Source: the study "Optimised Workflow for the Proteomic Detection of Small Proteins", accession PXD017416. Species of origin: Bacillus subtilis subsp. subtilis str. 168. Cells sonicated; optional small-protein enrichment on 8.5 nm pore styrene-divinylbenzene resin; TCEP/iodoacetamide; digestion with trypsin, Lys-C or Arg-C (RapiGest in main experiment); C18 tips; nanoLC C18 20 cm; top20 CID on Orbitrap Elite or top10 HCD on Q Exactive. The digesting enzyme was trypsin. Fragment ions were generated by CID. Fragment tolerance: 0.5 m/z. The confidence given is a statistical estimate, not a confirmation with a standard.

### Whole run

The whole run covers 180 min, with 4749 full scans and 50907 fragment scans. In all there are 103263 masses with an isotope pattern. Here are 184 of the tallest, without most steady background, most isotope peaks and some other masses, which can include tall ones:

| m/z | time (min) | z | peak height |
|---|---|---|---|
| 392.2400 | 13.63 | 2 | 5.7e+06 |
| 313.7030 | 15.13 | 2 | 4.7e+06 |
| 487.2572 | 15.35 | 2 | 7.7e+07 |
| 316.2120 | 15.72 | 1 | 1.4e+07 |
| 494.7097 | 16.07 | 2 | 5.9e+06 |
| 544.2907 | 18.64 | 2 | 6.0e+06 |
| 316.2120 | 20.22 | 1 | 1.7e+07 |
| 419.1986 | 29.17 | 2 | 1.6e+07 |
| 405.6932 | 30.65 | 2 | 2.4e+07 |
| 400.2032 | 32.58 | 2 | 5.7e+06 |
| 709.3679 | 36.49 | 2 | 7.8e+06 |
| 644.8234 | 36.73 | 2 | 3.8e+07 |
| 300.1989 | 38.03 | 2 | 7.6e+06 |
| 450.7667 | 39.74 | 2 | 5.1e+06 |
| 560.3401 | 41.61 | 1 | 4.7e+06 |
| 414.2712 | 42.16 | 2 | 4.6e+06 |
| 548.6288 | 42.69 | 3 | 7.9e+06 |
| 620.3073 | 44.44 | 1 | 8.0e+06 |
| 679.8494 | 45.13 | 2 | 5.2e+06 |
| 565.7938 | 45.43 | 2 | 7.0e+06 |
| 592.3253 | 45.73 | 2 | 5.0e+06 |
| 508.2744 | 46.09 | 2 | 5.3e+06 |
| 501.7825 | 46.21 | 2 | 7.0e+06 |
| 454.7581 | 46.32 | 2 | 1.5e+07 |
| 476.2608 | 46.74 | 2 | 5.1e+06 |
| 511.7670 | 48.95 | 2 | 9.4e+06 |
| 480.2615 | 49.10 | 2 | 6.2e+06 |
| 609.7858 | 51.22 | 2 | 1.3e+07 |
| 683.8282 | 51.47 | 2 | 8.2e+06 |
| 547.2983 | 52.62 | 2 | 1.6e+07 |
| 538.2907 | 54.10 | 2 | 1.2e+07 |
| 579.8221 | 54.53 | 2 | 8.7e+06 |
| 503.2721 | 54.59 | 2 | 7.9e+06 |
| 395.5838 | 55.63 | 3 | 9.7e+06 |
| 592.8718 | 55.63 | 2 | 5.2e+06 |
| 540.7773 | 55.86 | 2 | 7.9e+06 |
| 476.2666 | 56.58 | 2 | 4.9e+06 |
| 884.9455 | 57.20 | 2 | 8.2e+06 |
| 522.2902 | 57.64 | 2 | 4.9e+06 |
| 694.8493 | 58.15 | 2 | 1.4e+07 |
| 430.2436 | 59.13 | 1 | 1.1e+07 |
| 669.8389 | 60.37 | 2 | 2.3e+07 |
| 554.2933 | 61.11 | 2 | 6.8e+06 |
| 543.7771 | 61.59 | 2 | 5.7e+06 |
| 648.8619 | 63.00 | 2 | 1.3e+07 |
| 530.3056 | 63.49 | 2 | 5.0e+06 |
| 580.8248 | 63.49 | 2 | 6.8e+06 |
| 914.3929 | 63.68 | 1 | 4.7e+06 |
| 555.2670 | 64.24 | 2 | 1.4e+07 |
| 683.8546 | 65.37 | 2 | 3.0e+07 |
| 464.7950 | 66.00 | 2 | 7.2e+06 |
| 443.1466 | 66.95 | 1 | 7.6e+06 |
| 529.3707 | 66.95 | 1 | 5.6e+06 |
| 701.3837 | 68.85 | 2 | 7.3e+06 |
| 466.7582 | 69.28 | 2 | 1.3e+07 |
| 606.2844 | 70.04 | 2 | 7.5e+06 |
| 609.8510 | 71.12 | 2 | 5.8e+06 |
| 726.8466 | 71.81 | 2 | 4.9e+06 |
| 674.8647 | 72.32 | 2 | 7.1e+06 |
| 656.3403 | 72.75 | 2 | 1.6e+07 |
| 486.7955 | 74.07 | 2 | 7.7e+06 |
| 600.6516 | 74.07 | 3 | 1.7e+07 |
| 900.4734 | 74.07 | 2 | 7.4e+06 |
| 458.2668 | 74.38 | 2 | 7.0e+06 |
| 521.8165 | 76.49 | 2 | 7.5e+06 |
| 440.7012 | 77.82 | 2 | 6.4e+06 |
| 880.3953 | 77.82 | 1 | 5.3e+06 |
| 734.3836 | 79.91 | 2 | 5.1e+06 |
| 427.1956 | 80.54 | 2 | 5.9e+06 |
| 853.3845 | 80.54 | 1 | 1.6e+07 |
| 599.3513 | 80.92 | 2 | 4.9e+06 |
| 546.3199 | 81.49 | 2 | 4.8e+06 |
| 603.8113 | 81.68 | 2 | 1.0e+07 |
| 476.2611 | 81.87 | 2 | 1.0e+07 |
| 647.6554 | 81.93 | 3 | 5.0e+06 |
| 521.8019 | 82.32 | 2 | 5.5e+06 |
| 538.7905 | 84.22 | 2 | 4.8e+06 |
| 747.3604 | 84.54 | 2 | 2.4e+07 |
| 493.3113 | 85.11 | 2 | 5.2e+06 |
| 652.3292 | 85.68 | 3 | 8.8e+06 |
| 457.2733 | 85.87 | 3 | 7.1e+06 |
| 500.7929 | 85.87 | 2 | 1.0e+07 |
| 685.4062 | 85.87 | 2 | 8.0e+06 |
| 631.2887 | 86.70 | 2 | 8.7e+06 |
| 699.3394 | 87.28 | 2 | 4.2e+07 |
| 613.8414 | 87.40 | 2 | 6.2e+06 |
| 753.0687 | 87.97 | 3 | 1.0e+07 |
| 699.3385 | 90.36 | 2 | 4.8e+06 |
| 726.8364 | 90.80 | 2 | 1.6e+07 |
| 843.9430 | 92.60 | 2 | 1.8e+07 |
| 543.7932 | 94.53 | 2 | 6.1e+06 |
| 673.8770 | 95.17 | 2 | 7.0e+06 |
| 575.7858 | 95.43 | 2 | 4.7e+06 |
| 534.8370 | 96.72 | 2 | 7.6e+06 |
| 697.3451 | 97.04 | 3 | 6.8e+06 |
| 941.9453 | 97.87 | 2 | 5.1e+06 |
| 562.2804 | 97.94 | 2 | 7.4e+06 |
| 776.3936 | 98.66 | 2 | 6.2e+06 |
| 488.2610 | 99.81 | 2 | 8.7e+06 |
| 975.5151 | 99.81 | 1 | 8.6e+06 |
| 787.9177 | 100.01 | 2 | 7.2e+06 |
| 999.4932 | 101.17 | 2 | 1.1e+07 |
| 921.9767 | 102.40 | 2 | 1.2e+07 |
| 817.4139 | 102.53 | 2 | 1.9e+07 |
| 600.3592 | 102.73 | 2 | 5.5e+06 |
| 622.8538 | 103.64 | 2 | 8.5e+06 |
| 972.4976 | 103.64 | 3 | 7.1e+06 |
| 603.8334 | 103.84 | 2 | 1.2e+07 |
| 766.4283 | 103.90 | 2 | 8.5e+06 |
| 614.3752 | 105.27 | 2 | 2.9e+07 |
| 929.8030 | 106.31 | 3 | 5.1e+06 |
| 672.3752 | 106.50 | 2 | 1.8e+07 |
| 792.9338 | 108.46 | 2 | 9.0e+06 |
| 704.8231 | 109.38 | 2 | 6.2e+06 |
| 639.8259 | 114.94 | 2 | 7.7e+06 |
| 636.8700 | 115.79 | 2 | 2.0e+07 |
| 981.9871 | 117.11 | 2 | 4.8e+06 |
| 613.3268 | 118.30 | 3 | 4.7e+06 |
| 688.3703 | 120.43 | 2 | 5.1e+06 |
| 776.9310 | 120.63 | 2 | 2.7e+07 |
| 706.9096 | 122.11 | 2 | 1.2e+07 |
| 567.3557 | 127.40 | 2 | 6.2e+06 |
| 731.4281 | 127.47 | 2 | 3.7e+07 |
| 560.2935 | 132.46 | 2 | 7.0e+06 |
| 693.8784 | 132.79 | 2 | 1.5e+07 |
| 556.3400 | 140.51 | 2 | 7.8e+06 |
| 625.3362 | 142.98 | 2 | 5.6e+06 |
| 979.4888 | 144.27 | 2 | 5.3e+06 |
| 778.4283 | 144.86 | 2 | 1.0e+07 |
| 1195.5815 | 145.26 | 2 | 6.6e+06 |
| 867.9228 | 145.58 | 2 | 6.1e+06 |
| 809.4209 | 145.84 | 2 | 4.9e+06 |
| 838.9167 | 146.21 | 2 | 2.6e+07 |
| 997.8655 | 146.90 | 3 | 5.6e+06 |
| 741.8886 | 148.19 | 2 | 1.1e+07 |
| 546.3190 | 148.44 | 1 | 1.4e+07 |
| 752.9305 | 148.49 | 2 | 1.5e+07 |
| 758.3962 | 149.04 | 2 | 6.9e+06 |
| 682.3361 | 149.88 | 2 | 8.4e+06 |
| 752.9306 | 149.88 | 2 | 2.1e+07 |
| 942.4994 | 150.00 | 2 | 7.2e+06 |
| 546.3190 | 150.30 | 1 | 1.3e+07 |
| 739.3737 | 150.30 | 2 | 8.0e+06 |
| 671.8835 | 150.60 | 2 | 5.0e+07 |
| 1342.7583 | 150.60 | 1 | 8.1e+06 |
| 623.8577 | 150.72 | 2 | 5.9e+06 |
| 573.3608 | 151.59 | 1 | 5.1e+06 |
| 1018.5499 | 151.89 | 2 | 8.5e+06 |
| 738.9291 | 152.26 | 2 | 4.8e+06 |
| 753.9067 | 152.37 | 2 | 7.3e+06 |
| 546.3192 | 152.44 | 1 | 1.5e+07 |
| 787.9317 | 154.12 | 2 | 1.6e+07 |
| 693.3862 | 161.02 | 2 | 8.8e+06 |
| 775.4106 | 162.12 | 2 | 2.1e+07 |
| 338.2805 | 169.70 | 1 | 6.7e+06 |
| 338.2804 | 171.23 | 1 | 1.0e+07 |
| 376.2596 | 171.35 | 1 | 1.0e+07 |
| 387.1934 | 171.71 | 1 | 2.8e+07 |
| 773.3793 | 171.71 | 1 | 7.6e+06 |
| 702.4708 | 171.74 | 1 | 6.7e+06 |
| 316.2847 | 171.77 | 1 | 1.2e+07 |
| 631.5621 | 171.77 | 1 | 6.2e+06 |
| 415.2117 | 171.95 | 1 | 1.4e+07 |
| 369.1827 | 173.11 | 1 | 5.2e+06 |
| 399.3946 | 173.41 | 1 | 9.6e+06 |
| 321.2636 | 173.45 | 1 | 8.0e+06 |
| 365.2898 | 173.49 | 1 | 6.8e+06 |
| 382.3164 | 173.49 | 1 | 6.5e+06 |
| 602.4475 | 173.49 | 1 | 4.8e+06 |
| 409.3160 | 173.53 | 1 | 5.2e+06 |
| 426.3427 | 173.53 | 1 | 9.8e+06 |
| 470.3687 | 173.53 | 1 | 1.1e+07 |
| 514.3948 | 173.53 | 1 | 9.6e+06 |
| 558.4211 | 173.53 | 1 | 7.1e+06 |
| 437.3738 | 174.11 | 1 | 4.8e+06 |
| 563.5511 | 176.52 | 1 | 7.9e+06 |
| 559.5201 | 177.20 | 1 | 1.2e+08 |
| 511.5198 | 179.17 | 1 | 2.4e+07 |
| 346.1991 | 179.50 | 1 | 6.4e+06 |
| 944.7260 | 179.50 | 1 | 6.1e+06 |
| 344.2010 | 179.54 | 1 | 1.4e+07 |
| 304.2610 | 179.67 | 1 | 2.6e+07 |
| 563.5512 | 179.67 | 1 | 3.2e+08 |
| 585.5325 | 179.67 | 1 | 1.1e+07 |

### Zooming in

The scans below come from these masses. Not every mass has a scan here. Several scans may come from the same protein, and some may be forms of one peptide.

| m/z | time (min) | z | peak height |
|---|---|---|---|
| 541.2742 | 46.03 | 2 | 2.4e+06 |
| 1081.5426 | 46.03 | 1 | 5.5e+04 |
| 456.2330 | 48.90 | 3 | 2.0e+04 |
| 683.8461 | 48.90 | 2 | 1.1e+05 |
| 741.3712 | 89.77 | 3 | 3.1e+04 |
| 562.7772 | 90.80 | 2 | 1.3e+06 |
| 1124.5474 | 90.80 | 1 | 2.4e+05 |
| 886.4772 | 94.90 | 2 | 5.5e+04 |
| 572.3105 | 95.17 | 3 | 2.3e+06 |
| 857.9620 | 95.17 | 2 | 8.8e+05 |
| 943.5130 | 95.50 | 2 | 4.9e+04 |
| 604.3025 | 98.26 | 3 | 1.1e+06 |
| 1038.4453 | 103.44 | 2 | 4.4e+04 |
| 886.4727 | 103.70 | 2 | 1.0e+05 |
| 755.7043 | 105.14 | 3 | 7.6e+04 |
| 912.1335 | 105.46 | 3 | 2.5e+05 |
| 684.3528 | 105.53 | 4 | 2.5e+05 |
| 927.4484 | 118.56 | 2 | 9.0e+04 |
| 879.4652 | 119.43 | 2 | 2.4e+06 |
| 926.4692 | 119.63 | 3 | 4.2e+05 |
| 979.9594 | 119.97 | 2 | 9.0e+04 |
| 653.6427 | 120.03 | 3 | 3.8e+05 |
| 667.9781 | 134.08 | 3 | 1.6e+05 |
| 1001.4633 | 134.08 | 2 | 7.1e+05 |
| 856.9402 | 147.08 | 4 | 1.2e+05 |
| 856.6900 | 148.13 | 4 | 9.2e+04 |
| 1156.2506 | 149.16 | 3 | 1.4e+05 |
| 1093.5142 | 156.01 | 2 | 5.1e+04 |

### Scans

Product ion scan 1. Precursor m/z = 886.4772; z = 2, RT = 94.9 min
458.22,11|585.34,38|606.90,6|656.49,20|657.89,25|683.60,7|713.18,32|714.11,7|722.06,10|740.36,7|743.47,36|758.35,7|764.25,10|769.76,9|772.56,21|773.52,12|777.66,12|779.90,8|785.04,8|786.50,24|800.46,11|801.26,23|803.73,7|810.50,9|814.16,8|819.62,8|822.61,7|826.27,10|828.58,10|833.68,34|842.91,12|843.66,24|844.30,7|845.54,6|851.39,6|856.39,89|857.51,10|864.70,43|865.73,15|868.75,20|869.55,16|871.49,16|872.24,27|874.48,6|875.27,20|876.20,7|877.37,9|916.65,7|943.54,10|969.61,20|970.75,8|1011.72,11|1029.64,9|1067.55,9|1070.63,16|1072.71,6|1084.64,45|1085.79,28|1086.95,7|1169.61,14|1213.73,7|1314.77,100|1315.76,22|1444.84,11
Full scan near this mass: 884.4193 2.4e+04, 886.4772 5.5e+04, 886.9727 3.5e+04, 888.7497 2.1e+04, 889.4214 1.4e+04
What it could be:
  TVEQPFTILSAPH[Carbamidomethyl]FK | uncertain
Fragment assignments:
m/z 458.22: b4
m/z 585.34: y4
m/z 656.49: y5
m/z 657.89: y11++
m/z 713.18: y12-H2O++
m/z 722.06: y12++
m/z 743.47: y6
m/z 786.50: y13++ or b7-NH3
m/z 856.39: y7
m/z 857.51: y7 13C
m/z 877.37: precursor-H2O++
m/z 916.65: b8
m/z 969.61: y8
m/z 970.75: y8 13C
m/z 1029.64: b9
m/z 1070.63: y9
m/z 1169.61: b11-H2O
m/z 1314.77: y11
m/z 1315.76: y11 13C

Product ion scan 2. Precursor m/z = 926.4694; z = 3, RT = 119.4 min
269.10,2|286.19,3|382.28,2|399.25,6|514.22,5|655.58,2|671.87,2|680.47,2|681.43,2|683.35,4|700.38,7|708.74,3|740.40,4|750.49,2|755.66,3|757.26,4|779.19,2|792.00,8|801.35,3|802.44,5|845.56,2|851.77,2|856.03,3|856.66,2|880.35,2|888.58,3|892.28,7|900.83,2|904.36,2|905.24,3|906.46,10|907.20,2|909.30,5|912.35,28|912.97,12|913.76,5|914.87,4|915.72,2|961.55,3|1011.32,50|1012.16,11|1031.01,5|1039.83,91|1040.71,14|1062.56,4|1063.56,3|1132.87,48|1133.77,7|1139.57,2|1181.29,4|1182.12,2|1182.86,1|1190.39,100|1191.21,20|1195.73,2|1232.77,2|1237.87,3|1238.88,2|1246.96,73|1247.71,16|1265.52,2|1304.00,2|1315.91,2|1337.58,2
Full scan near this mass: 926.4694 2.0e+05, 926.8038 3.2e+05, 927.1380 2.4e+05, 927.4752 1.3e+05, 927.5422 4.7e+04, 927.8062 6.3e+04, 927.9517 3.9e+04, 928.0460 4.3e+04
What it could be:
  [Carbamyl]-NKIDWGPVNQPISEEAFERLYTK | uncertain
  NK[Carbamyl]IDWGPVNQPISEEAFERLYTK | outside chance
Fragment assignments for the first candidate:
m/z 269.10: b2-NH3
m/z 286.19: b2
m/z 399.25: b3
m/z 514.22: b4
m/z 683.35: b5-NH3
m/z 700.38: b5
m/z 740.40: b6-NH3
m/z 757.26: b6
m/z 792.00: y13++
m/z 802.44: b14-H2O++
m/z 856.03: y14++
m/z 912.97: y15++
m/z 1011.32: y17++
m/z 1039.83: y18++
m/z 1132.87: y19++
m/z 1190.39: y20++
m/z 1246.96: y21++

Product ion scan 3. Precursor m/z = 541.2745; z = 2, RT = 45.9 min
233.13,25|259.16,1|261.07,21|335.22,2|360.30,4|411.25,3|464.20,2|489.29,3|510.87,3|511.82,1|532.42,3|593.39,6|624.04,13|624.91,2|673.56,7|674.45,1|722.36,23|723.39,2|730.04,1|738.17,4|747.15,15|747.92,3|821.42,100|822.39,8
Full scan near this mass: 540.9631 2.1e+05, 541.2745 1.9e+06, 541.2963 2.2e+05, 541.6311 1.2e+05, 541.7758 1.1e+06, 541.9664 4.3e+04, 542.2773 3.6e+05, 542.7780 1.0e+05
What it could be:
  FIVEEESTK | secure
Fragment assignments:
m/z 261.07: b2
m/z 335.22: y3
m/z 360.30: b3
m/z 411.25: y7++
m/z 464.20: y4
m/z 489.29: b4
m/z 532.42: precursor-H2O++
m/z 593.39: y5
m/z 722.36: y6
m/z 723.39: y6 13C
m/z 821.42: y7
m/z 822.39: y7 13C

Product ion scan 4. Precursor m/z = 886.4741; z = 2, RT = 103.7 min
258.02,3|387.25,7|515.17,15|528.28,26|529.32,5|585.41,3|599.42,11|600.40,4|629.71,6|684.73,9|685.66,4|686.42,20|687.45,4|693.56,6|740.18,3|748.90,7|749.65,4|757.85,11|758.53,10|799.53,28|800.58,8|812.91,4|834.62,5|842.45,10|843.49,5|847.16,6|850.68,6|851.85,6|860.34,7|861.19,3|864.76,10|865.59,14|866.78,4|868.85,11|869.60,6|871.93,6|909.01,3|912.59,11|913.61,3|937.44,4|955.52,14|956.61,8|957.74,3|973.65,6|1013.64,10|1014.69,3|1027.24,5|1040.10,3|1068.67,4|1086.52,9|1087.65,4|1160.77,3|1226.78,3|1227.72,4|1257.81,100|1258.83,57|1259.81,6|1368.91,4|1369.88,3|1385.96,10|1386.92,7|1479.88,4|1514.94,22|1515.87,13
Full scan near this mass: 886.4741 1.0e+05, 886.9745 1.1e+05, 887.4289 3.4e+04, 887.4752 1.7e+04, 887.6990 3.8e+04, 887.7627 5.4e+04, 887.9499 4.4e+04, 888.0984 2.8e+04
What it could be:
  [Carbamidomethyl]-TVEQPFTILSAPHFK | favoured
Fragment assignments:
m/z 258.02: b2
m/z 387.25: b3
m/z 515.17: b4
m/z 528.28: y4
m/z 529.32: y4 13C
m/z 599.42: y5
m/z 600.40: y5 13C
m/z 684.73: y12-H2O++
m/z 686.42: y6
m/z 687.45: y6 13C
m/z 693.56: y12++
m/z 757.85: y13++
m/z 799.53: y7
m/z 800.58: y7 13C
m/z 842.45: b7-H2O
m/z 860.34: b7
m/z 861.19: b7 13C
m/z 912.59: y8
m/z 913.61: y8 13C
m/z 955.52: b8-H2O
m/z 973.65: b8
m/z 1013.64: y9
m/z 1014.69: y9 13C
m/z 1068.67: b9-H2O
m/z 1086.52: b9
m/z 1087.65: b9 13C
m/z 1160.77: y10
m/z 1226.78: b11-H2O
m/z 1227.72: b11-NH3
m/z 1257.81: y11
m/z 1258.83: y11 13C
m/z 1368.91: y12-NH3
m/z 1369.88: y12-NH3 13C
m/z 1385.96: y12
m/z 1386.92: y12 13C
m/z 1514.94: y13
m/z 1515.87: y13 13C

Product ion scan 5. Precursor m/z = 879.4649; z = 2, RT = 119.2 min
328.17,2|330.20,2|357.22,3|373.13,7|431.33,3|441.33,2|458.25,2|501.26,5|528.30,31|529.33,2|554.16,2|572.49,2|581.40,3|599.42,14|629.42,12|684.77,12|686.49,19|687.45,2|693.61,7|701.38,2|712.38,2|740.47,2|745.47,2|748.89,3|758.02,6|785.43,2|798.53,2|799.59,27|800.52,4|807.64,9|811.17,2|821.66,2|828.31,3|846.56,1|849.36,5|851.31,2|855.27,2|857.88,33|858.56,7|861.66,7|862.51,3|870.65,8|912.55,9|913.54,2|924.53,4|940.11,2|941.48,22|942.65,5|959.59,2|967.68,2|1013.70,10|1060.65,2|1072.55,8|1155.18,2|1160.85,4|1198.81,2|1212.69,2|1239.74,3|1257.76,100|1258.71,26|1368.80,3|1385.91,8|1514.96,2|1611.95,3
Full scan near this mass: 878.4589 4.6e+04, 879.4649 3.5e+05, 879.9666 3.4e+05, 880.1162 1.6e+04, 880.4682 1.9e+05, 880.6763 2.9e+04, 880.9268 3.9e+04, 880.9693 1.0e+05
What it could be:
  [Carbamyl]-TVEQPFTILSAPHFK | probable
Fragment assignments:
m/z 373.13: b3
m/z 431.33: y3
m/z 501.26: b4
m/z 528.30: y4
m/z 529.33: y4 13C
m/z 599.42: y5
m/z 629.42: y11++
m/z 684.77: y12-H2O++
m/z 686.49: y6
m/z 687.45: y6 13C
m/z 693.61: y12++
m/z 758.02: y13++
m/z 799.59: y7
m/z 800.52: y7 13C
m/z 807.64: y14++
m/z 828.31: b7-H2O
m/z 870.65: precursor-H2O++
m/z 912.55: y8
m/z 913.54: y8 13C
m/z 941.48: b8-H2O
m/z 959.59: b8
m/z 1013.70: y9
m/z 1072.55: b9
m/z 1160.85: y10
m/z 1212.69: b11-H2O
m/z 1239.74: y11-H2O
m/z 1257.76: y11
m/z 1258.71: y11 13C
m/z 1368.80: y12-NH3
m/z 1385.91: y12
m/z 1514.96: y13
m/z 1611.95: b14

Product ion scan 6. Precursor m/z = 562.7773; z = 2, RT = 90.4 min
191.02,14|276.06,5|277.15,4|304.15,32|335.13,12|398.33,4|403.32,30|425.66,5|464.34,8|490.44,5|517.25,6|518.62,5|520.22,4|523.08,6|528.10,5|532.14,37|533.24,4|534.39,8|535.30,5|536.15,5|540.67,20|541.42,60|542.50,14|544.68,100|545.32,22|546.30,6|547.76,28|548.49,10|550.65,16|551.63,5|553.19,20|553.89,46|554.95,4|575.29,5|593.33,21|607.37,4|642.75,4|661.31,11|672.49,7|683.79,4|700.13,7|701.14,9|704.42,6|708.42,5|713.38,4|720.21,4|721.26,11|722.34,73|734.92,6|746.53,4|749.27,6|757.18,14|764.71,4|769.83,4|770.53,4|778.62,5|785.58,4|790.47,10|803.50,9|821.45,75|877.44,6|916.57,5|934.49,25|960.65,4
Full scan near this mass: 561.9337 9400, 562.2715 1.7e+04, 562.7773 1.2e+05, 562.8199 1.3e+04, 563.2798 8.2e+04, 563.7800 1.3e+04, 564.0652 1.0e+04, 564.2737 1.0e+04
Compared with scan 3, this peptide measures about 43.01 Da heavier. Shared peaks include scan 3's y3, y4, y5, y6 and y7. Shifted by that mass: that scan's b2 to 304.15, b3 to 403.32.
What it could be:
  [Carbamyl]-FIVEEESTK | probable
Fragment assignments:
m/z 191.02: b1
m/z 304.15: b2
m/z 335.13: y3
m/z 403.32: b3
m/z 464.34: y4
m/z 553.89: precursor-H2O++
m/z 575.29: y5-H2O
m/z 593.33: y5
m/z 661.31: b5
m/z 704.42: y6-H2O
m/z 722.34: y6
m/z 790.47: b6
m/z 821.45: y7
m/z 877.44: b7
m/z 916.57: y8-H2O
m/z 934.49: y8

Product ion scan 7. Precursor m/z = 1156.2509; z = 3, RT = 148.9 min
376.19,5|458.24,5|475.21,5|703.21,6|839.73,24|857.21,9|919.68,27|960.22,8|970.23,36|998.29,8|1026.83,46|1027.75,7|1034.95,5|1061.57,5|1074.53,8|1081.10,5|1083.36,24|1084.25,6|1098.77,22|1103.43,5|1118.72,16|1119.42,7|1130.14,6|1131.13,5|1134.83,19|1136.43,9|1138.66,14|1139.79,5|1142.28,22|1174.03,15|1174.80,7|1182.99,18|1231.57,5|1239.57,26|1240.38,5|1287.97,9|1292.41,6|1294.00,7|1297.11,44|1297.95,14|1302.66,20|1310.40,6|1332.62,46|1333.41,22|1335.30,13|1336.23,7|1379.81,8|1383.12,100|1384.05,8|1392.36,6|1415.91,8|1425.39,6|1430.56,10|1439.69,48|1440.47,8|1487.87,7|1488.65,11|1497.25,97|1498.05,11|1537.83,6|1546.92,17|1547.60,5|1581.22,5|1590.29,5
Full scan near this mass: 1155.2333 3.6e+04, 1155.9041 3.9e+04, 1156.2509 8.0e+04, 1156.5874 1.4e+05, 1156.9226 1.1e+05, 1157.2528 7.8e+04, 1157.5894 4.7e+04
What it could be:
  [Carbamyl]-MNSVDLTADLQALLTC[Carbamidomethyl]PNVRHNLSAAQLTEK | probable
Fragment assignments:
m/z 376.19: b3
m/z 458.24: b4-NH3
m/z 475.21: b4
m/z 703.21: b6
m/z 839.73: y15++
m/z 919.68: y16++
m/z 970.23: y17++
m/z 1026.83: y18++
m/z 1074.53: y10
m/z 1083.36: y19++
m/z 1103.43: b10
m/z 1118.72: y20++
m/z 1174.03: y21-H2O++ or y21-NH3++
m/z 1182.99: y21++
m/z 1231.57: b11
m/z 1239.57: y22++
m/z 1287.97: y23-H2O++
m/z 1297.11: y23++
m/z 1302.66: b12
m/z 1332.62: y24++
m/z 1383.12: y25++
m/z 1425.39: b26++
m/z 1439.69: y26++
m/z 1487.87: y27-H2O++
m/z 1497.25: y27++

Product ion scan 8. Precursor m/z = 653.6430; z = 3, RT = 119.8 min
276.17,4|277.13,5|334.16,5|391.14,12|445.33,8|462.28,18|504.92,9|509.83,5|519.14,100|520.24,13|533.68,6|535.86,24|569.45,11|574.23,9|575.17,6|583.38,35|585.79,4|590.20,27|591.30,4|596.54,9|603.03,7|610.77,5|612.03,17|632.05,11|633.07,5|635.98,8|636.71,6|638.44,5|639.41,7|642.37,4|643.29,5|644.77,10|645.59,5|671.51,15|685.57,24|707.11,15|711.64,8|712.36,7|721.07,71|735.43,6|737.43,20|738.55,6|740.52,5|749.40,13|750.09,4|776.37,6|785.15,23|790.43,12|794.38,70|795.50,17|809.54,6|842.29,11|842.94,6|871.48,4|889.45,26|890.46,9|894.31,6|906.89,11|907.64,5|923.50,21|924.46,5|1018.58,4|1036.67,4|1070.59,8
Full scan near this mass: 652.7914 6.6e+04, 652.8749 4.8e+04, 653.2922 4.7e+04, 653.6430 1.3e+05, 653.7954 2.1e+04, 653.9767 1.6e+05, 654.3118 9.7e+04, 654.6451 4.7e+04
What it could be:
  ERDELFVFEGFAGADEK | secure
Fragment assignments:
m/z 276.17: y2
m/z 391.14: y3
m/z 445.33: b7++
m/z 462.28: y4
m/z 519.14: y5 or b8++
m/z 535.86: y10++
m/z 583.38: b9++
m/z 590.20: y6
m/z 591.30: y6 13C
m/z 612.03: b10++
m/z 643.29: b5
m/z 685.57: b11++
m/z 721.07: b12++
m/z 737.43: y7
m/z 738.55: y7 13C
m/z 749.40: b13++
m/z 785.15: b14++
m/z 790.43: b6
m/z 794.38: y8
m/z 795.50: y8 13C
m/z 842.29: b15++
m/z 871.48: b7-H2O
m/z 889.45: b7
m/z 890.46: b7 13C
m/z 923.50: y9
m/z 924.46: y9 13C
m/z 1018.58: b8-H2O
m/z 1070.59: y10

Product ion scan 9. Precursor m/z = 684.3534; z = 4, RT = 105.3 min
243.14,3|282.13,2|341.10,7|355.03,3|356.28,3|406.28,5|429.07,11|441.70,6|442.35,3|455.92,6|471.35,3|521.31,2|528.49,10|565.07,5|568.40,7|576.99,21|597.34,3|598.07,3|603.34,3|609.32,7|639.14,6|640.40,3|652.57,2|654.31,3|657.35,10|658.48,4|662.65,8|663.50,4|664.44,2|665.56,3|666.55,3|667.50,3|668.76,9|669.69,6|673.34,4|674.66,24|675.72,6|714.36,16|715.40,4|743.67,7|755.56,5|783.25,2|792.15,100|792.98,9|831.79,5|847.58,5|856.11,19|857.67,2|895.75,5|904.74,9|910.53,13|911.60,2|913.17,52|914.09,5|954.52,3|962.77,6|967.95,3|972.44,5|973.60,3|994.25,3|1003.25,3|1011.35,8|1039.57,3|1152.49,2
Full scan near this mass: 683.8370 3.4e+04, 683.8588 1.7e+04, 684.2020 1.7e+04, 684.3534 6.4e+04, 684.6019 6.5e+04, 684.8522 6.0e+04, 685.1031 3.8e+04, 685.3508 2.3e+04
What it could be:
  NKIDWGPVNQPISEEAFERLYTK | secure
Fragment assignments:
m/z 243.14: b2
m/z 356.28: b3
m/z 471.35: b4
m/z 528.49: y13+++
m/z 576.99: b10++
m/z 657.35: b5
m/z 658.48: b5 13C
m/z 668.76: y17-H2O+++ or y17-NH3+++
m/z 674.66: y17+++
m/z 714.36: b6
m/z 715.40: b6 13C
m/z 792.15: y13++
m/z 856.11: y14++
m/z 910.53: b8
m/z 911.60: b8 13C
m/z 913.17: y15++
m/z 1011.35: y17++
m/z 1039.57: y18++
m/z 1152.49: b10

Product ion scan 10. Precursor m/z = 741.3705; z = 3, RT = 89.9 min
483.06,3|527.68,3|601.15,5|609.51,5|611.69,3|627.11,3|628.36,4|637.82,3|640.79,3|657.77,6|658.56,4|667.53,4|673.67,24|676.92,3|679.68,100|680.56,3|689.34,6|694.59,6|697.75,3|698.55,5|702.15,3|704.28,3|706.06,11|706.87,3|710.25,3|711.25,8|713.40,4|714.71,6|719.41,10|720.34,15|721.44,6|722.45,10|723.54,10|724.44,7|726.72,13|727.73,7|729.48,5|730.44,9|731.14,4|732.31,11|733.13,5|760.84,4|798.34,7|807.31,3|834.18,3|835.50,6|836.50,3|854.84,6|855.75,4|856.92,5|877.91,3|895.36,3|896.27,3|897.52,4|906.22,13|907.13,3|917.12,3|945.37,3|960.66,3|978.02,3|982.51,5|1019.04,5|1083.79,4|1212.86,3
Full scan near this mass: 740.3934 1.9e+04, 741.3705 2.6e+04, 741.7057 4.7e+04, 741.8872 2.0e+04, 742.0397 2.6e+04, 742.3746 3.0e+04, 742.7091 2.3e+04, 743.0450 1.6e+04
What it could be:
  ADPKTDGTHSETFIIVSFEK | secure
Fragment assignments:
m/z 628.36: b6
m/z 679.68: y18+++
m/z 722.45: y6
m/z 835.50: y7
m/z 836.50: y7 13C
m/z 906.22: y16++
m/z 982.51: y8

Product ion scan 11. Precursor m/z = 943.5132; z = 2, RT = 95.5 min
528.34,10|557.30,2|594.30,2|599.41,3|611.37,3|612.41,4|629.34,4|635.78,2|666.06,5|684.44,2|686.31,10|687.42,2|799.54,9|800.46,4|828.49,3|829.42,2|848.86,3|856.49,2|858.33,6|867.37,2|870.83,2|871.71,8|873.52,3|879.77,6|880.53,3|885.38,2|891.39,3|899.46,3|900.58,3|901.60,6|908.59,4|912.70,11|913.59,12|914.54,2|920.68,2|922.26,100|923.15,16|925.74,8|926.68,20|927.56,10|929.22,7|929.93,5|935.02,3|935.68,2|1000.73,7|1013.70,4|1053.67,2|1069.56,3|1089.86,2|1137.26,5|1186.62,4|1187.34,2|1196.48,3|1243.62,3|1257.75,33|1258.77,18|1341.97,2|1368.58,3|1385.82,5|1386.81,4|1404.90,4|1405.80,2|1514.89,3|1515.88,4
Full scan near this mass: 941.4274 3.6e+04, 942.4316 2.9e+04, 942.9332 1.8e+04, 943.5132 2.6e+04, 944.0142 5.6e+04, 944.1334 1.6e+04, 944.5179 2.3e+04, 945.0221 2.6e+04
What it could be:
  K[Carbamyl]TVEQPFTILSAPHFK | uncertain
  [Carbamyl]-KTVEQPFTILSAPHFK | outside chance
Fragment assignments for the first candidate:
m/z 528.34: y4
m/z 599.41: y5
m/z 611.37: b5-H2O
m/z 612.41: b5-NH3
m/z 629.34: b5
m/z 686.31: y6
m/z 687.42: y6 13C
m/z 799.54: y7
m/z 800.46: y7 13C
m/z 856.49: b7-NH3
m/z 873.52: b7
m/z 912.70: y8
m/z 1013.70: y9
m/z 1069.56: b9-H2O
m/z 1257.75: y11
m/z 1258.77: y11 13C
m/z 1385.82: y12
m/z 1386.81: y12 13C
m/z 1514.89: y13

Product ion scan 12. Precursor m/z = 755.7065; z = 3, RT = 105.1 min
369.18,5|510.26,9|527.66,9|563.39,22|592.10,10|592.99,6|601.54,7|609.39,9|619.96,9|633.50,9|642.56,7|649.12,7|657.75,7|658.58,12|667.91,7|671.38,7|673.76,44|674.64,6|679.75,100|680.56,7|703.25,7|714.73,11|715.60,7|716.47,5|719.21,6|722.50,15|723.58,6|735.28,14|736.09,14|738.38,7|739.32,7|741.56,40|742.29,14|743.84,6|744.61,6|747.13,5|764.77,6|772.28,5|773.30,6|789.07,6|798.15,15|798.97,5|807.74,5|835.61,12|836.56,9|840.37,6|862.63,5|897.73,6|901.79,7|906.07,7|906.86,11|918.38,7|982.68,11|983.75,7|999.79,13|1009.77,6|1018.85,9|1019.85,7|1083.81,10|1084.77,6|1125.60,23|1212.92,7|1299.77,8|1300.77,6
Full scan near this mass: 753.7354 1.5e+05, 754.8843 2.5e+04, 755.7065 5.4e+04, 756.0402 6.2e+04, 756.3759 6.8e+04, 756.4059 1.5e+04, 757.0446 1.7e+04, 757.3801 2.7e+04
Against scan 10, the neutral mass is about 43.01 Da heavier. Shared peaks include that scan's y6, y7, y8, y16++ and y18+++. Moved by the same mass: that scan's b6 to 671.38.
What it could be:
  [Carbamyl]-ADPKTDGTHSETFIIVSFEK | favoured
Fragment assignments:
m/z 510.26: y4
m/z 527.66: b10++
m/z 592.10: b11++
m/z 609.39: y5
m/z 633.50: b12-H2O++
m/z 642.56: b12++
m/z 671.38: b6
m/z 679.75: y18+++
m/z 722.50: y6
m/z 723.58: y6 13C
m/z 798.15: y14++
m/z 835.61: y7
m/z 906.07: y16++
m/z 982.68: y8
m/z 983.75: y8 13C
m/z 1018.85: y18++
m/z 1083.81: y9
m/z 1084.77: y9 13C
m/z 1299.77: y11
m/z 1300.77: y11 13C

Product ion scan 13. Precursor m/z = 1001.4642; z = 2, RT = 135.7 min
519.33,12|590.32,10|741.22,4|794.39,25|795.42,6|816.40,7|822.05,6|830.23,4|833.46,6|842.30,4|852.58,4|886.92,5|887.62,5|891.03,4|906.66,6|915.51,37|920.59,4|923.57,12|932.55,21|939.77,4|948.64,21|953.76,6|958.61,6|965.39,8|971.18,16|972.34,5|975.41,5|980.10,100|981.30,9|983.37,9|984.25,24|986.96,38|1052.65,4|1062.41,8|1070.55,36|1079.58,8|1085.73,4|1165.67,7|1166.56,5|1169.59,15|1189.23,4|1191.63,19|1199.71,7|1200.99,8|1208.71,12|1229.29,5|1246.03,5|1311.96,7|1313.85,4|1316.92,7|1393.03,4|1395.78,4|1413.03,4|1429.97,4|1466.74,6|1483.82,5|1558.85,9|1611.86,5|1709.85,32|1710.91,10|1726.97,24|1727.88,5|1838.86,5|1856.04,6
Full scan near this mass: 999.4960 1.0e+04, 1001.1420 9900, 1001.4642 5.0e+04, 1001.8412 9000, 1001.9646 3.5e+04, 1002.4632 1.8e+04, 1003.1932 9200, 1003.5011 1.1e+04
Relative to scan 8, this peptide measures about 43.01 Da heavier. The peaks in common include that scan's y6, y8, y9 and y10. Moved by the same mass: that scan's b6 to 833.46, b7 to 932.55.
What it could be:
  [Carbamyl]-ERDELFVFEGFAGADEK | probable
Fragment assignments:
m/z 519.33: y5
m/z 590.32: y6
m/z 794.39: y8
m/z 795.42: y8 13C
m/z 816.40: b6-NH3
m/z 833.46: b6
m/z 915.51: b7-NH3 or y16++
m/z 923.57: y9
m/z 932.55: b7
m/z 1052.65: y10-H2O
m/z 1070.55: y10
m/z 1079.58: b8
m/z 1169.59: y11
m/z 1191.63: b9-NH3
m/z 1208.71: b9
m/z 1395.78: b11-NH3
m/z 1466.74: b12-NH3
m/z 1483.82: b12
m/z 1558.85: y14
m/z 1611.86: b14
m/z 1709.85: b15-NH3
m/z 1710.91: b15-NH3 13C
m/z 1726.97: b15
m/z 1727.88: b15 13C
m/z 1838.86: b16-NH3
m/z 1856.04: b16

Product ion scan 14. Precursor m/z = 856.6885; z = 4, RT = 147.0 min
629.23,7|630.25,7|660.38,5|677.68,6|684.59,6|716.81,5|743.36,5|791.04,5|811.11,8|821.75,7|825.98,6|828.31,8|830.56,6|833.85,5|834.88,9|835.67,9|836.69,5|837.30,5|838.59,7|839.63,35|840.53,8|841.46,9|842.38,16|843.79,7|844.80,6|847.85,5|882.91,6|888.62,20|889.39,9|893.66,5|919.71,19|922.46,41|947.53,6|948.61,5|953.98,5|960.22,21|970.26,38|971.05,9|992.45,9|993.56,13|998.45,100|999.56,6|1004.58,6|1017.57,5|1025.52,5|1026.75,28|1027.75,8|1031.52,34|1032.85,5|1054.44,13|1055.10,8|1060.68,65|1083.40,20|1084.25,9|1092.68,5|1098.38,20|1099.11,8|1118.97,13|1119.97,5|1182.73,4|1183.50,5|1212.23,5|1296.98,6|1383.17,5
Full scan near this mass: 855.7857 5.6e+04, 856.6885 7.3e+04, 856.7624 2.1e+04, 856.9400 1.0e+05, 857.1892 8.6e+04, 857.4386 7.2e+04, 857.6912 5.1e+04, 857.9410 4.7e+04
Relative to scan 7, the neutral mass is about 43.01 Da lighter. Shared peaks include that scan's y15++, y16++, y17++, y18++, y19++, y20++ and y21++. Shifted by that mass: that scan's b6 to 660.38.
What it could be:
  MNSVDLTADLQALLTC[Carbamidomethyl]PNVRHNLSAAQLTEK | secure
Fragment assignments:
m/z 660.38: b6
m/z 839.63: y15++
m/z 888.62: y24+++
m/z 919.71: y16++
m/z 922.46: b17++ or y25+++
m/z 947.53: b9
m/z 960.22: y26+++ or y9
m/z 970.26: y17++
m/z 998.45: y27+++
m/z 1026.75: y18++
m/z 1031.52: y28+++
m/z 1060.68: b10 or y29+++
m/z 1083.40: y19++
m/z 1098.38: y30+++ or b20-H2O++
m/z 1118.97: y20++
m/z 1182.73: y21++

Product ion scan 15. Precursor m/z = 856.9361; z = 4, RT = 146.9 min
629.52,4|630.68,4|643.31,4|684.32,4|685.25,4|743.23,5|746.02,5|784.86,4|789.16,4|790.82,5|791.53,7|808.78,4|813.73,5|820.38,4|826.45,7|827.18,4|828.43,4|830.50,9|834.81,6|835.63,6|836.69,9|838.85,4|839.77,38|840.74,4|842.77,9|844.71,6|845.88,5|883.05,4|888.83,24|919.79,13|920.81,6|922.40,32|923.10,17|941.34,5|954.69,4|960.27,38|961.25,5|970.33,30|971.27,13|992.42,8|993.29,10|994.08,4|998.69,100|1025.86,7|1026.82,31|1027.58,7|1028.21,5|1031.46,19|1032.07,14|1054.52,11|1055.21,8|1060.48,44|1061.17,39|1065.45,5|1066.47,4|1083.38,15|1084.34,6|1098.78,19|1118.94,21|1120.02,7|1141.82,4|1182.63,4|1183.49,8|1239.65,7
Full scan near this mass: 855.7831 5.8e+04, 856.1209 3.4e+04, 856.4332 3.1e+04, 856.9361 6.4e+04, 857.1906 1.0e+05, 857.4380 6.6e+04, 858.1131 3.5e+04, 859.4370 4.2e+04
What it could be:
  MNSVDLTADLQALLTC[Carbamidomethyl]PN[Deamidated]VRHNLSAAQLTEK | outside chance
  MNSVDLTADLQALLTC[Carbamidomethyl]PNVRHN[Deamidated]LSAAQLTEK | outside chance
  MNSVDLTADLQALLTC[Carbamidomethyl]PNVRHNLSAAQ[Deamidated]LTEK | outside chance
Fragment assignments for the first candidate:
m/z 830.50: y8-NH3
m/z 839.77: y15++
m/z 888.83: y24+++
m/z 919.79: y16++
m/z 922.40: b17++
m/z 960.27: y26+++ or y9
m/z 970.33: y17++
m/z 998.69: y27+++
m/z 1026.82: y18++
m/z 1060.48: b10
m/z 1083.38: y19++
m/z 1098.78: b20-H2O++ or y30+++
m/z 1118.94: y20++
m/z 1239.65: y22++

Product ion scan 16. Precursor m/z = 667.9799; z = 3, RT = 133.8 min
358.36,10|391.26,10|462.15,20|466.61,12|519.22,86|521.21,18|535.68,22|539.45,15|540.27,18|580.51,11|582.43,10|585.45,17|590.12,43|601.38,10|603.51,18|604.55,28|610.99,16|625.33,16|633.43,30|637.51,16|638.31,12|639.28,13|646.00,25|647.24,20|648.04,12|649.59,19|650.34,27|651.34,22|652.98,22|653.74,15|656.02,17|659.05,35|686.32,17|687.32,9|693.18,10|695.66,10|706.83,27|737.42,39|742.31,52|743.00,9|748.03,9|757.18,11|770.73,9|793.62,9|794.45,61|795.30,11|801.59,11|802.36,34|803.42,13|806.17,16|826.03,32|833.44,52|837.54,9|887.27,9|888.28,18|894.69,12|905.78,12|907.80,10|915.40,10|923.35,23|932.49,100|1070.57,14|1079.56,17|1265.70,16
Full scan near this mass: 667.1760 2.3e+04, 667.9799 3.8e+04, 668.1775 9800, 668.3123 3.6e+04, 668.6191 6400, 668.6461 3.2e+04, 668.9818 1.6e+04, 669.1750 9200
Same neutral mass as scan 13, at another charge, but 2 min earlier. The peaks in common include that scan's b6, b7, b8, y5, y6, y8, y9 and y10.
What it could be:
  [Carbamyl]-ERDELFVFEGFAGADEK | uncertain
Fragment assignments:
m/z 391.26: y3
m/z 462.15: y4
m/z 519.22: y5
m/z 535.68: y10++
m/z 540.27: b8++
m/z 585.45: y11++
m/z 590.12: y6
m/z 633.43: b10++
m/z 659.05: y12++
m/z 686.32: b5
m/z 687.32: b5 13C
m/z 737.42: y7
m/z 742.31: b12++
m/z 794.45: y8
m/z 795.30: y8 13C
m/z 833.44: b6
m/z 837.54: y15++
m/z 915.40: y16++ or b7-NH3
m/z 923.35: y9
m/z 932.49: b7
m/z 1070.57: y10
m/z 1079.56: b8
m/z 1265.70: b10

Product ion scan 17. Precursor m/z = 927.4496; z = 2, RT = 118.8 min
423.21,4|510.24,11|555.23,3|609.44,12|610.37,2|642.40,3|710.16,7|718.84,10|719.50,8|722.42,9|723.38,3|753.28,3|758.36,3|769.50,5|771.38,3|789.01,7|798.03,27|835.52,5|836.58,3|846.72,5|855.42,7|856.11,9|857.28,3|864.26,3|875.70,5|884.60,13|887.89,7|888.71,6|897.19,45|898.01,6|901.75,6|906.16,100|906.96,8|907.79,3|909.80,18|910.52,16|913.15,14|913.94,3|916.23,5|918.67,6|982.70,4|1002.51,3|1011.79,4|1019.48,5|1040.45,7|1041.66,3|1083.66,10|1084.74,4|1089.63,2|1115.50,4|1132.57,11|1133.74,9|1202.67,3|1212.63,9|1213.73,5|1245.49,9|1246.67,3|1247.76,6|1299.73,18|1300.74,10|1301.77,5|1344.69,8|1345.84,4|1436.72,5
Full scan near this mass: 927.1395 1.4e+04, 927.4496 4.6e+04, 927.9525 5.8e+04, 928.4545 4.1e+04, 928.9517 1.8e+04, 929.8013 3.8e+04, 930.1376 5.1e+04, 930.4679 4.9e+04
Compared with scan 10, this peptide measures about 368.21 Da lighter. Shared peaks include scan 10's y6, y7 and y8.
What it could be:
  [Carbamyl]-TDGTHSETFIIVSFEK | probable
Fragment assignments:
m/z 423.21: y3
m/z 510.24: y4
m/z 555.23: b5
m/z 609.44: y5
m/z 610.37: y5 13C
m/z 642.40: b6
m/z 718.84: y12++
m/z 722.42: y6
m/z 723.38: y6 13C
m/z 753.28: b7-H2O
m/z 769.50: y13++
m/z 771.38: b7
m/z 798.03: y14++
m/z 835.52: y7
m/z 836.58: y7 13C
m/z 918.67: precursor-H2O++
m/z 982.70: y8
m/z 1019.48: b9
m/z 1083.66: y9
m/z 1084.74: y9 13C
m/z 1132.57: b10
m/z 1133.74: b10 13C
m/z 1212.63: y10
m/z 1213.73: y10 13C
m/z 1245.49: b11
m/z 1246.67: b11 13C
m/z 1299.73: y11
m/z 1300.74: y11 13C
m/z 1344.69: b12
m/z 1345.84: b12 13C
m/z 1436.72: y12

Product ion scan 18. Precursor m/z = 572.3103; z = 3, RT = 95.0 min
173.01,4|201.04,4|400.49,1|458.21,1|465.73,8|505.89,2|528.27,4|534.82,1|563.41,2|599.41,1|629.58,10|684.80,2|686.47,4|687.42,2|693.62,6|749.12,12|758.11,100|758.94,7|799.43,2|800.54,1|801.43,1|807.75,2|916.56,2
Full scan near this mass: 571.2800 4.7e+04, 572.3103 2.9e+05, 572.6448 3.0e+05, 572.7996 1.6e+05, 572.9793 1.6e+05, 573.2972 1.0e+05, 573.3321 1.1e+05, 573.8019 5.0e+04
Compared with scan 5, the neutral mass is about 43.01 Da lighter. The peaks in common include scan 5's y4, y6, y7, y11++, y12++ and y13++. Moved by the same mass: that scan's b8 to 916.56.
What it could be:
  TVEQPFTILSAPHFK | secure
Fragment assignments:
m/z 173.01: a2
m/z 201.04: b2
m/z 528.27: y4
m/z 629.58: y11++
m/z 686.47: y6
m/z 687.42: y6 13C
m/z 693.62: y12++
m/z 749.12: y13-H2O++
m/z 758.11: y13++
m/z 799.43: y7
m/z 800.54: y7 13C
m/z 916.56: b8

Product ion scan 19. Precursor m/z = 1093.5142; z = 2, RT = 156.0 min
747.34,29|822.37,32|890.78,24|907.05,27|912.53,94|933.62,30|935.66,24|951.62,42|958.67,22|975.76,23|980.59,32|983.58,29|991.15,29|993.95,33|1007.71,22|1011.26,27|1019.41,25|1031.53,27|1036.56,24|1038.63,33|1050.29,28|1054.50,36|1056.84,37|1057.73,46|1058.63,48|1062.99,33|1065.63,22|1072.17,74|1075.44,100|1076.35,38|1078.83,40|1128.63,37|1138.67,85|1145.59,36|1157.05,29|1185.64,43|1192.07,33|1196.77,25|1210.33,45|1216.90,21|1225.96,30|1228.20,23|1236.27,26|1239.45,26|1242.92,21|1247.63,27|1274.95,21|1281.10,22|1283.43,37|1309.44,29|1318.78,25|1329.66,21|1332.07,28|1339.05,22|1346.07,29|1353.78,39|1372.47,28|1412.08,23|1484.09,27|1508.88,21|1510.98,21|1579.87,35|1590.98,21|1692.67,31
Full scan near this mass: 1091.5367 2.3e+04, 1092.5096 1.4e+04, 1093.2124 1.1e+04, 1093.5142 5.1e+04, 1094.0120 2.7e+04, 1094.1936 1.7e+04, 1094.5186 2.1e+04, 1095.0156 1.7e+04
What it could be:
  [Carbamyl]-GVYPEMLSDLDNMALEFAK | uncertain
Fragment assignments:
m/z 912.53: y16++
m/z 993.95: y17++
m/z 1038.63: y9
m/z 1353.78: y12
m/z 1508.88: b13
m/z 1579.87: b14
m/z 1692.67: b15

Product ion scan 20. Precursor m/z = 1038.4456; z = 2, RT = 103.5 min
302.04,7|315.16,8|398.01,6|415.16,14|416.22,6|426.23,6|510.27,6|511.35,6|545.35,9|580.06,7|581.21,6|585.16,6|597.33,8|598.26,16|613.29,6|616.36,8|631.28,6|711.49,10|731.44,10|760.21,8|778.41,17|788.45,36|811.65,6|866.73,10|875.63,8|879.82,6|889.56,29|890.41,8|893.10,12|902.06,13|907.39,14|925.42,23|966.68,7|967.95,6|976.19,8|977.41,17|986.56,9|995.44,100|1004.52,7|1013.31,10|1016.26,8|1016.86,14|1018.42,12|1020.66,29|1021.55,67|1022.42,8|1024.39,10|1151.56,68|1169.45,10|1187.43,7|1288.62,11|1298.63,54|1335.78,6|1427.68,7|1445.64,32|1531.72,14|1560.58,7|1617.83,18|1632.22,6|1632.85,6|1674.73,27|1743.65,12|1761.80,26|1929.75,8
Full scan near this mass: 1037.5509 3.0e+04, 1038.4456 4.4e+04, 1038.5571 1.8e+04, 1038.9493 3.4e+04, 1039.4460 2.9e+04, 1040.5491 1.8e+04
What it could be:
  SGEQGGDFFDFTGGETEPAK | secure
Fragment assignments:
m/z 315.16: y3
m/z 426.23: y4-H2O
m/z 545.35: y5
m/z 613.29: b7-H2O
m/z 631.28: b7
m/z 731.44: y7
m/z 760.21: b8-H2O
m/z 778.41: b8
m/z 788.45: y8
m/z 889.56: y9
m/z 890.41: y9 13C
m/z 893.10: y17-H2O++
m/z 902.06: y17++
m/z 907.39: b9-H2O
m/z 925.42: b9
m/z 966.68: y18++
m/z 1151.56: y11
m/z 1169.45: b11-H2O
m/z 1187.43: b11
m/z 1288.62: b12
m/z 1298.63: y12
m/z 1427.68: y13-H2O
m/z 1445.64: y13
m/z 1531.72: b15
m/z 1617.83: y15
m/z 1632.85: b16
m/z 1674.73: y16
m/z 1743.65: b17-H2O
m/z 1761.80: b17
m/z 1929.75: b19

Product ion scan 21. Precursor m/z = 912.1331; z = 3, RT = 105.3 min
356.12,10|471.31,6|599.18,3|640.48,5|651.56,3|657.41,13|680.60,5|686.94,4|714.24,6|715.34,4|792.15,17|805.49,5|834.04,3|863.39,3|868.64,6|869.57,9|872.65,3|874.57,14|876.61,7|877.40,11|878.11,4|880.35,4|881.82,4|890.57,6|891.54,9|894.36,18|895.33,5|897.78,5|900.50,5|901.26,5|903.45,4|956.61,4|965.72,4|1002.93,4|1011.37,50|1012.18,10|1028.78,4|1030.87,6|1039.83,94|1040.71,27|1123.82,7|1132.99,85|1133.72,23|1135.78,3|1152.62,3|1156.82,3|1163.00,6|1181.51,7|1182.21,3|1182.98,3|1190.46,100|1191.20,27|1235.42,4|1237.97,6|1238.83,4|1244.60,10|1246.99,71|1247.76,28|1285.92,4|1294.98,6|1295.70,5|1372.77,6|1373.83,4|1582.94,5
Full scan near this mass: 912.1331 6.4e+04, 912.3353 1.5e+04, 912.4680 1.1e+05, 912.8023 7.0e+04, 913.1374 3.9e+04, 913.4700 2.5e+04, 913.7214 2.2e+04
Same neutral mass as scan 9, at another charge and at about the same time. Shared peaks include that scan's b3, b4, b5, b6, b10, y13++, y17++ and y18++.
What it could be:
  NKIDWGPVNQPISEEAFERLYTK | secure
Fragment assignments:
m/z 356.12: b3
m/z 471.31: b4
m/z 657.41: b5
m/z 680.60: y5
m/z 686.94: y11++
m/z 714.24: b6
m/z 715.34: b6 13C
m/z 792.15: y13++
m/z 874.57: y22+++
m/z 956.61: y7
m/z 1011.37: y17++
m/z 1039.83: y18++
m/z 1132.99: y19++
m/z 1152.62: b10
m/z 1190.46: y20++
m/z 1244.60: b21++
m/z 1246.99: y21++
m/z 1372.77: y11
m/z 1373.83: y11 13C
m/z 1582.94: y13

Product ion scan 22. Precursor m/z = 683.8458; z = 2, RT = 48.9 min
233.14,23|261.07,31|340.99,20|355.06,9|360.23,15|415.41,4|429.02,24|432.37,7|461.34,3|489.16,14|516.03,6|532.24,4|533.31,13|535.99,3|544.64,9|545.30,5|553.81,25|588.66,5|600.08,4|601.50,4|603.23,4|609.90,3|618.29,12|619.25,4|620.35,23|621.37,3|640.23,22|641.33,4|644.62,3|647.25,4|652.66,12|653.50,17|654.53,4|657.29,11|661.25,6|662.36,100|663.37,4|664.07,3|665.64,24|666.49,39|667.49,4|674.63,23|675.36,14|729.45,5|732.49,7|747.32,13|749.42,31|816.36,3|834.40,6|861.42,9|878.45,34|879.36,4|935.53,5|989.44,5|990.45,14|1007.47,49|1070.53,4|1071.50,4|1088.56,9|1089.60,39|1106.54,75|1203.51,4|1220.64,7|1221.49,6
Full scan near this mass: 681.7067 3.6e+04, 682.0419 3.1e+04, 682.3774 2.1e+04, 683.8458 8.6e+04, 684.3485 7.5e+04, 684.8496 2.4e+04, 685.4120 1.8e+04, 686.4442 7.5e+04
Against scan 3, the neutral mass is about 285.14 Da heavier. Recurring here: that scan's b3 and b4. Shifted by that mass: scan 3's y3 to 620.35 (y5 here), y4 to 749.42 (y6 here), y5 to 878.45 (y7 here), y6 to 1007.47 (y8 here), y7 to 1106.54 (y9 here).
What it could be:
  FIVEEESTK[Carbamyl]NK | probable
Fragment assignments:
m/z 233.14: a2
m/z 261.07: y2 or b2
m/z 360.23: b3
m/z 432.37: y3
m/z 461.34: a4
m/z 489.16: b4
m/z 533.31: y4
m/z 553.81: y9++ or b9++
m/z 603.23: y5-NH3
m/z 618.29: b5
m/z 619.25: b5 13C
m/z 620.35: y5
m/z 621.37: y5 13C
m/z 674.63: precursor-H2O++
m/z 729.45: b6-H2O
m/z 747.32: b6
m/z 749.42: y6
m/z 816.36: b7-H2O
m/z 834.40: b7
m/z 861.42: y7-NH3
m/z 878.45: y7
m/z 879.36: y7 13C
m/z 935.53: b8
m/z 989.44: y8-H2O
m/z 990.45: y8-NH3
m/z 1007.47: y8
m/z 1088.56: b9-H2O or y9-H2O
m/z 1089.60: b9-NH3 or y9-NH3
m/z 1106.54: y9
m/z 1203.51: b10-NH3
m/z 1220.64: b10
m/z 1221.49: b10 13C

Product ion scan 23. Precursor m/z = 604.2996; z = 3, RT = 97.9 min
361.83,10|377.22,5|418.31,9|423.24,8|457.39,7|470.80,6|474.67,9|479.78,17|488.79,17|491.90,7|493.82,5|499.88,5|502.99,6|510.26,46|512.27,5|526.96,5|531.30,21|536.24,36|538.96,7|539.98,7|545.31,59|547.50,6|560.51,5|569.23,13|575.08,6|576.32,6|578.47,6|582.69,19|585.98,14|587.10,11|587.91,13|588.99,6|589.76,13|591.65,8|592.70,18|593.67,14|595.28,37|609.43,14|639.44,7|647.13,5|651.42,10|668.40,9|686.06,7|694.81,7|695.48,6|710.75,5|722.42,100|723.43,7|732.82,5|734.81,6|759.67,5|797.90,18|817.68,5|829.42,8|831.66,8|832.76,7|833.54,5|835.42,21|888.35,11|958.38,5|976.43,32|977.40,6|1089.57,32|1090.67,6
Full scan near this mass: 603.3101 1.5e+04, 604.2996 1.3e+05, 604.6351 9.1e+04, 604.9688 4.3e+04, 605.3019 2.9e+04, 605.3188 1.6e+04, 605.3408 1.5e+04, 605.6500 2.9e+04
Compared with scan 17, this peptide measures about 43.01 Da lighter. Recurring here: scan 17's y3, y4, y5, y6, y7 and y14++. Shifted by that mass: scan 17's b5 to 512.27, b9 to 976.43, b10 to 1089.57.
What it could be:
  TDGTHSETFIIVSFEK | secure
Fragment assignments:
m/z 361.83: y6++
m/z 418.31: y7++
m/z 423.24: y3
m/z 479.78: b9-H2O++ or y12+++
m/z 488.79: b9++
m/z 491.90: y8++
m/z 510.26: y4
m/z 512.27: b5
m/z 536.24: b10-H2O++
m/z 545.31: b10++
m/z 592.70: b11-H2O++
m/z 609.43: y5
m/z 651.42: b12++
m/z 694.81: b13++
m/z 722.42: y6
m/z 723.43: y6 13C
m/z 797.90: y14++
m/z 829.42: b8
m/z 835.42: y7
m/z 958.38: b9-H2O
m/z 976.43: b9
m/z 977.40: b9 13C
m/z 1089.57: b10
m/z 1090.67: b10 13C

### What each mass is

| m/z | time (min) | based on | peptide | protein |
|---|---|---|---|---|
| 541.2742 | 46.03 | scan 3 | FIVEEESTK | pckA |
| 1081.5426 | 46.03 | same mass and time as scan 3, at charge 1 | FIVEEESTK | pckA |
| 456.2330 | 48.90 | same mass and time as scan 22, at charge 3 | FIVEEESTK[Carbamyl]NK | pckA |
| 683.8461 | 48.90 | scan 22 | FIVEEESTK[Carbamyl]NK | pckA |
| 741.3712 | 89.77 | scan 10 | ADPKTDGTHSETFIIVSFEK | pckA |
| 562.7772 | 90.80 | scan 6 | [Carbamyl]-FIVEEESTK | pckA |
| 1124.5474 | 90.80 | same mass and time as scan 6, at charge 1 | [Carbamyl]-FIVEEESTK | pckA |
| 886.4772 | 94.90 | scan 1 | TVEQPFTILSAPH[Carbamidomethyl]FK (only a guess) | pckA, if the peptide is right |
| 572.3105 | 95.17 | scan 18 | TVEQPFTILSAPHFK | pckA |
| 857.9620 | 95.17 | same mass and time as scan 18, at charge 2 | TVEQPFTILSAPHFK | pckA |
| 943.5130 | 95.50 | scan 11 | K[Carbamyl]TVEQPFTILSAPHFK (only a guess) | pckA, if the peptide is right |
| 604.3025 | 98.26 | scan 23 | TDGTHSETFIIVSFEK | pckA |
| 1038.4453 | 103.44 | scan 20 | SGEQGGDFFDFTGGETEPAK | flgK |
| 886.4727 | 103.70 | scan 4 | [Carbamidomethyl]-TVEQPFTILSAPHFK (uncertain) | pckA, if the peptide is right |
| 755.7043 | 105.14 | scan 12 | [Carbamyl]-ADPKTDGTHSETFIIVSFEK (uncertain) | pckA, if the peptide is right |
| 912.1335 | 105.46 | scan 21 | NKIDWGPVNQPISEEAFERLYTK | pckA |
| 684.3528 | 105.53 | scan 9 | NKIDWGPVNQPISEEAFERLYTK | pckA |
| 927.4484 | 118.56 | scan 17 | [Carbamyl]-TDGTHSETFIIVSFEK | pckA |
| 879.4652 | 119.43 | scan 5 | [Carbamyl]-TVEQPFTILSAPHFK | pckA |
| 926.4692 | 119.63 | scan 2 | [Carbamyl]-NKIDWGPVNQPISEEAFERLYTK (site uncertain) | pckA |
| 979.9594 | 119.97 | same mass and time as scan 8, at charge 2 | ERDELFVFEGFAGADEK | pckA |
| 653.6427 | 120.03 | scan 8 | ERDELFVFEGFAGADEK | pckA |
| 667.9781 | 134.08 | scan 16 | [Carbamyl]-ERDELFVFEGFAGADEK (uncertain) | pckA, if the peptide is right |
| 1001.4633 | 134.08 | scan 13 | [Carbamyl]-ERDELFVFEGFAGADEK | pckA |
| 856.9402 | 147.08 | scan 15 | MNSVDLTADLQALLTC[Carbamidomethyl]PN[Deamidated]VRHNLSAAQLTEK (only a guess) | pckA, if the peptide is right |
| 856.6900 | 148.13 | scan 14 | MNSVDLTADLQALLTC[Carbamidomethyl]PNVRHNLSAAQLTEK | pckA |
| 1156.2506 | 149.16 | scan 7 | [Carbamyl]-MNSVDLTADLQALLTC[Carbamidomethyl]PNVRHNLSAAQLTEK | pckA |
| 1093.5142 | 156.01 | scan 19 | [Carbamyl]-GVYPEMLSDLDNMALEFAK (only a guess) | flgK, if the peptide is right |

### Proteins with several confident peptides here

- Scans 2, 3, 5, 6, 7, 8, 9, 10, 13, 14, 17, 18, 21, 22 and 23: 8 peptides of Phosphoenolpyruvate carboxykinase (ATP) (pckA, P54418). These scans cover residues 1-31, 62-93, 100-116 and 148-182 of its 527 residues. Scans 1, 4, 11, 12, 15 and 16 may belong here too.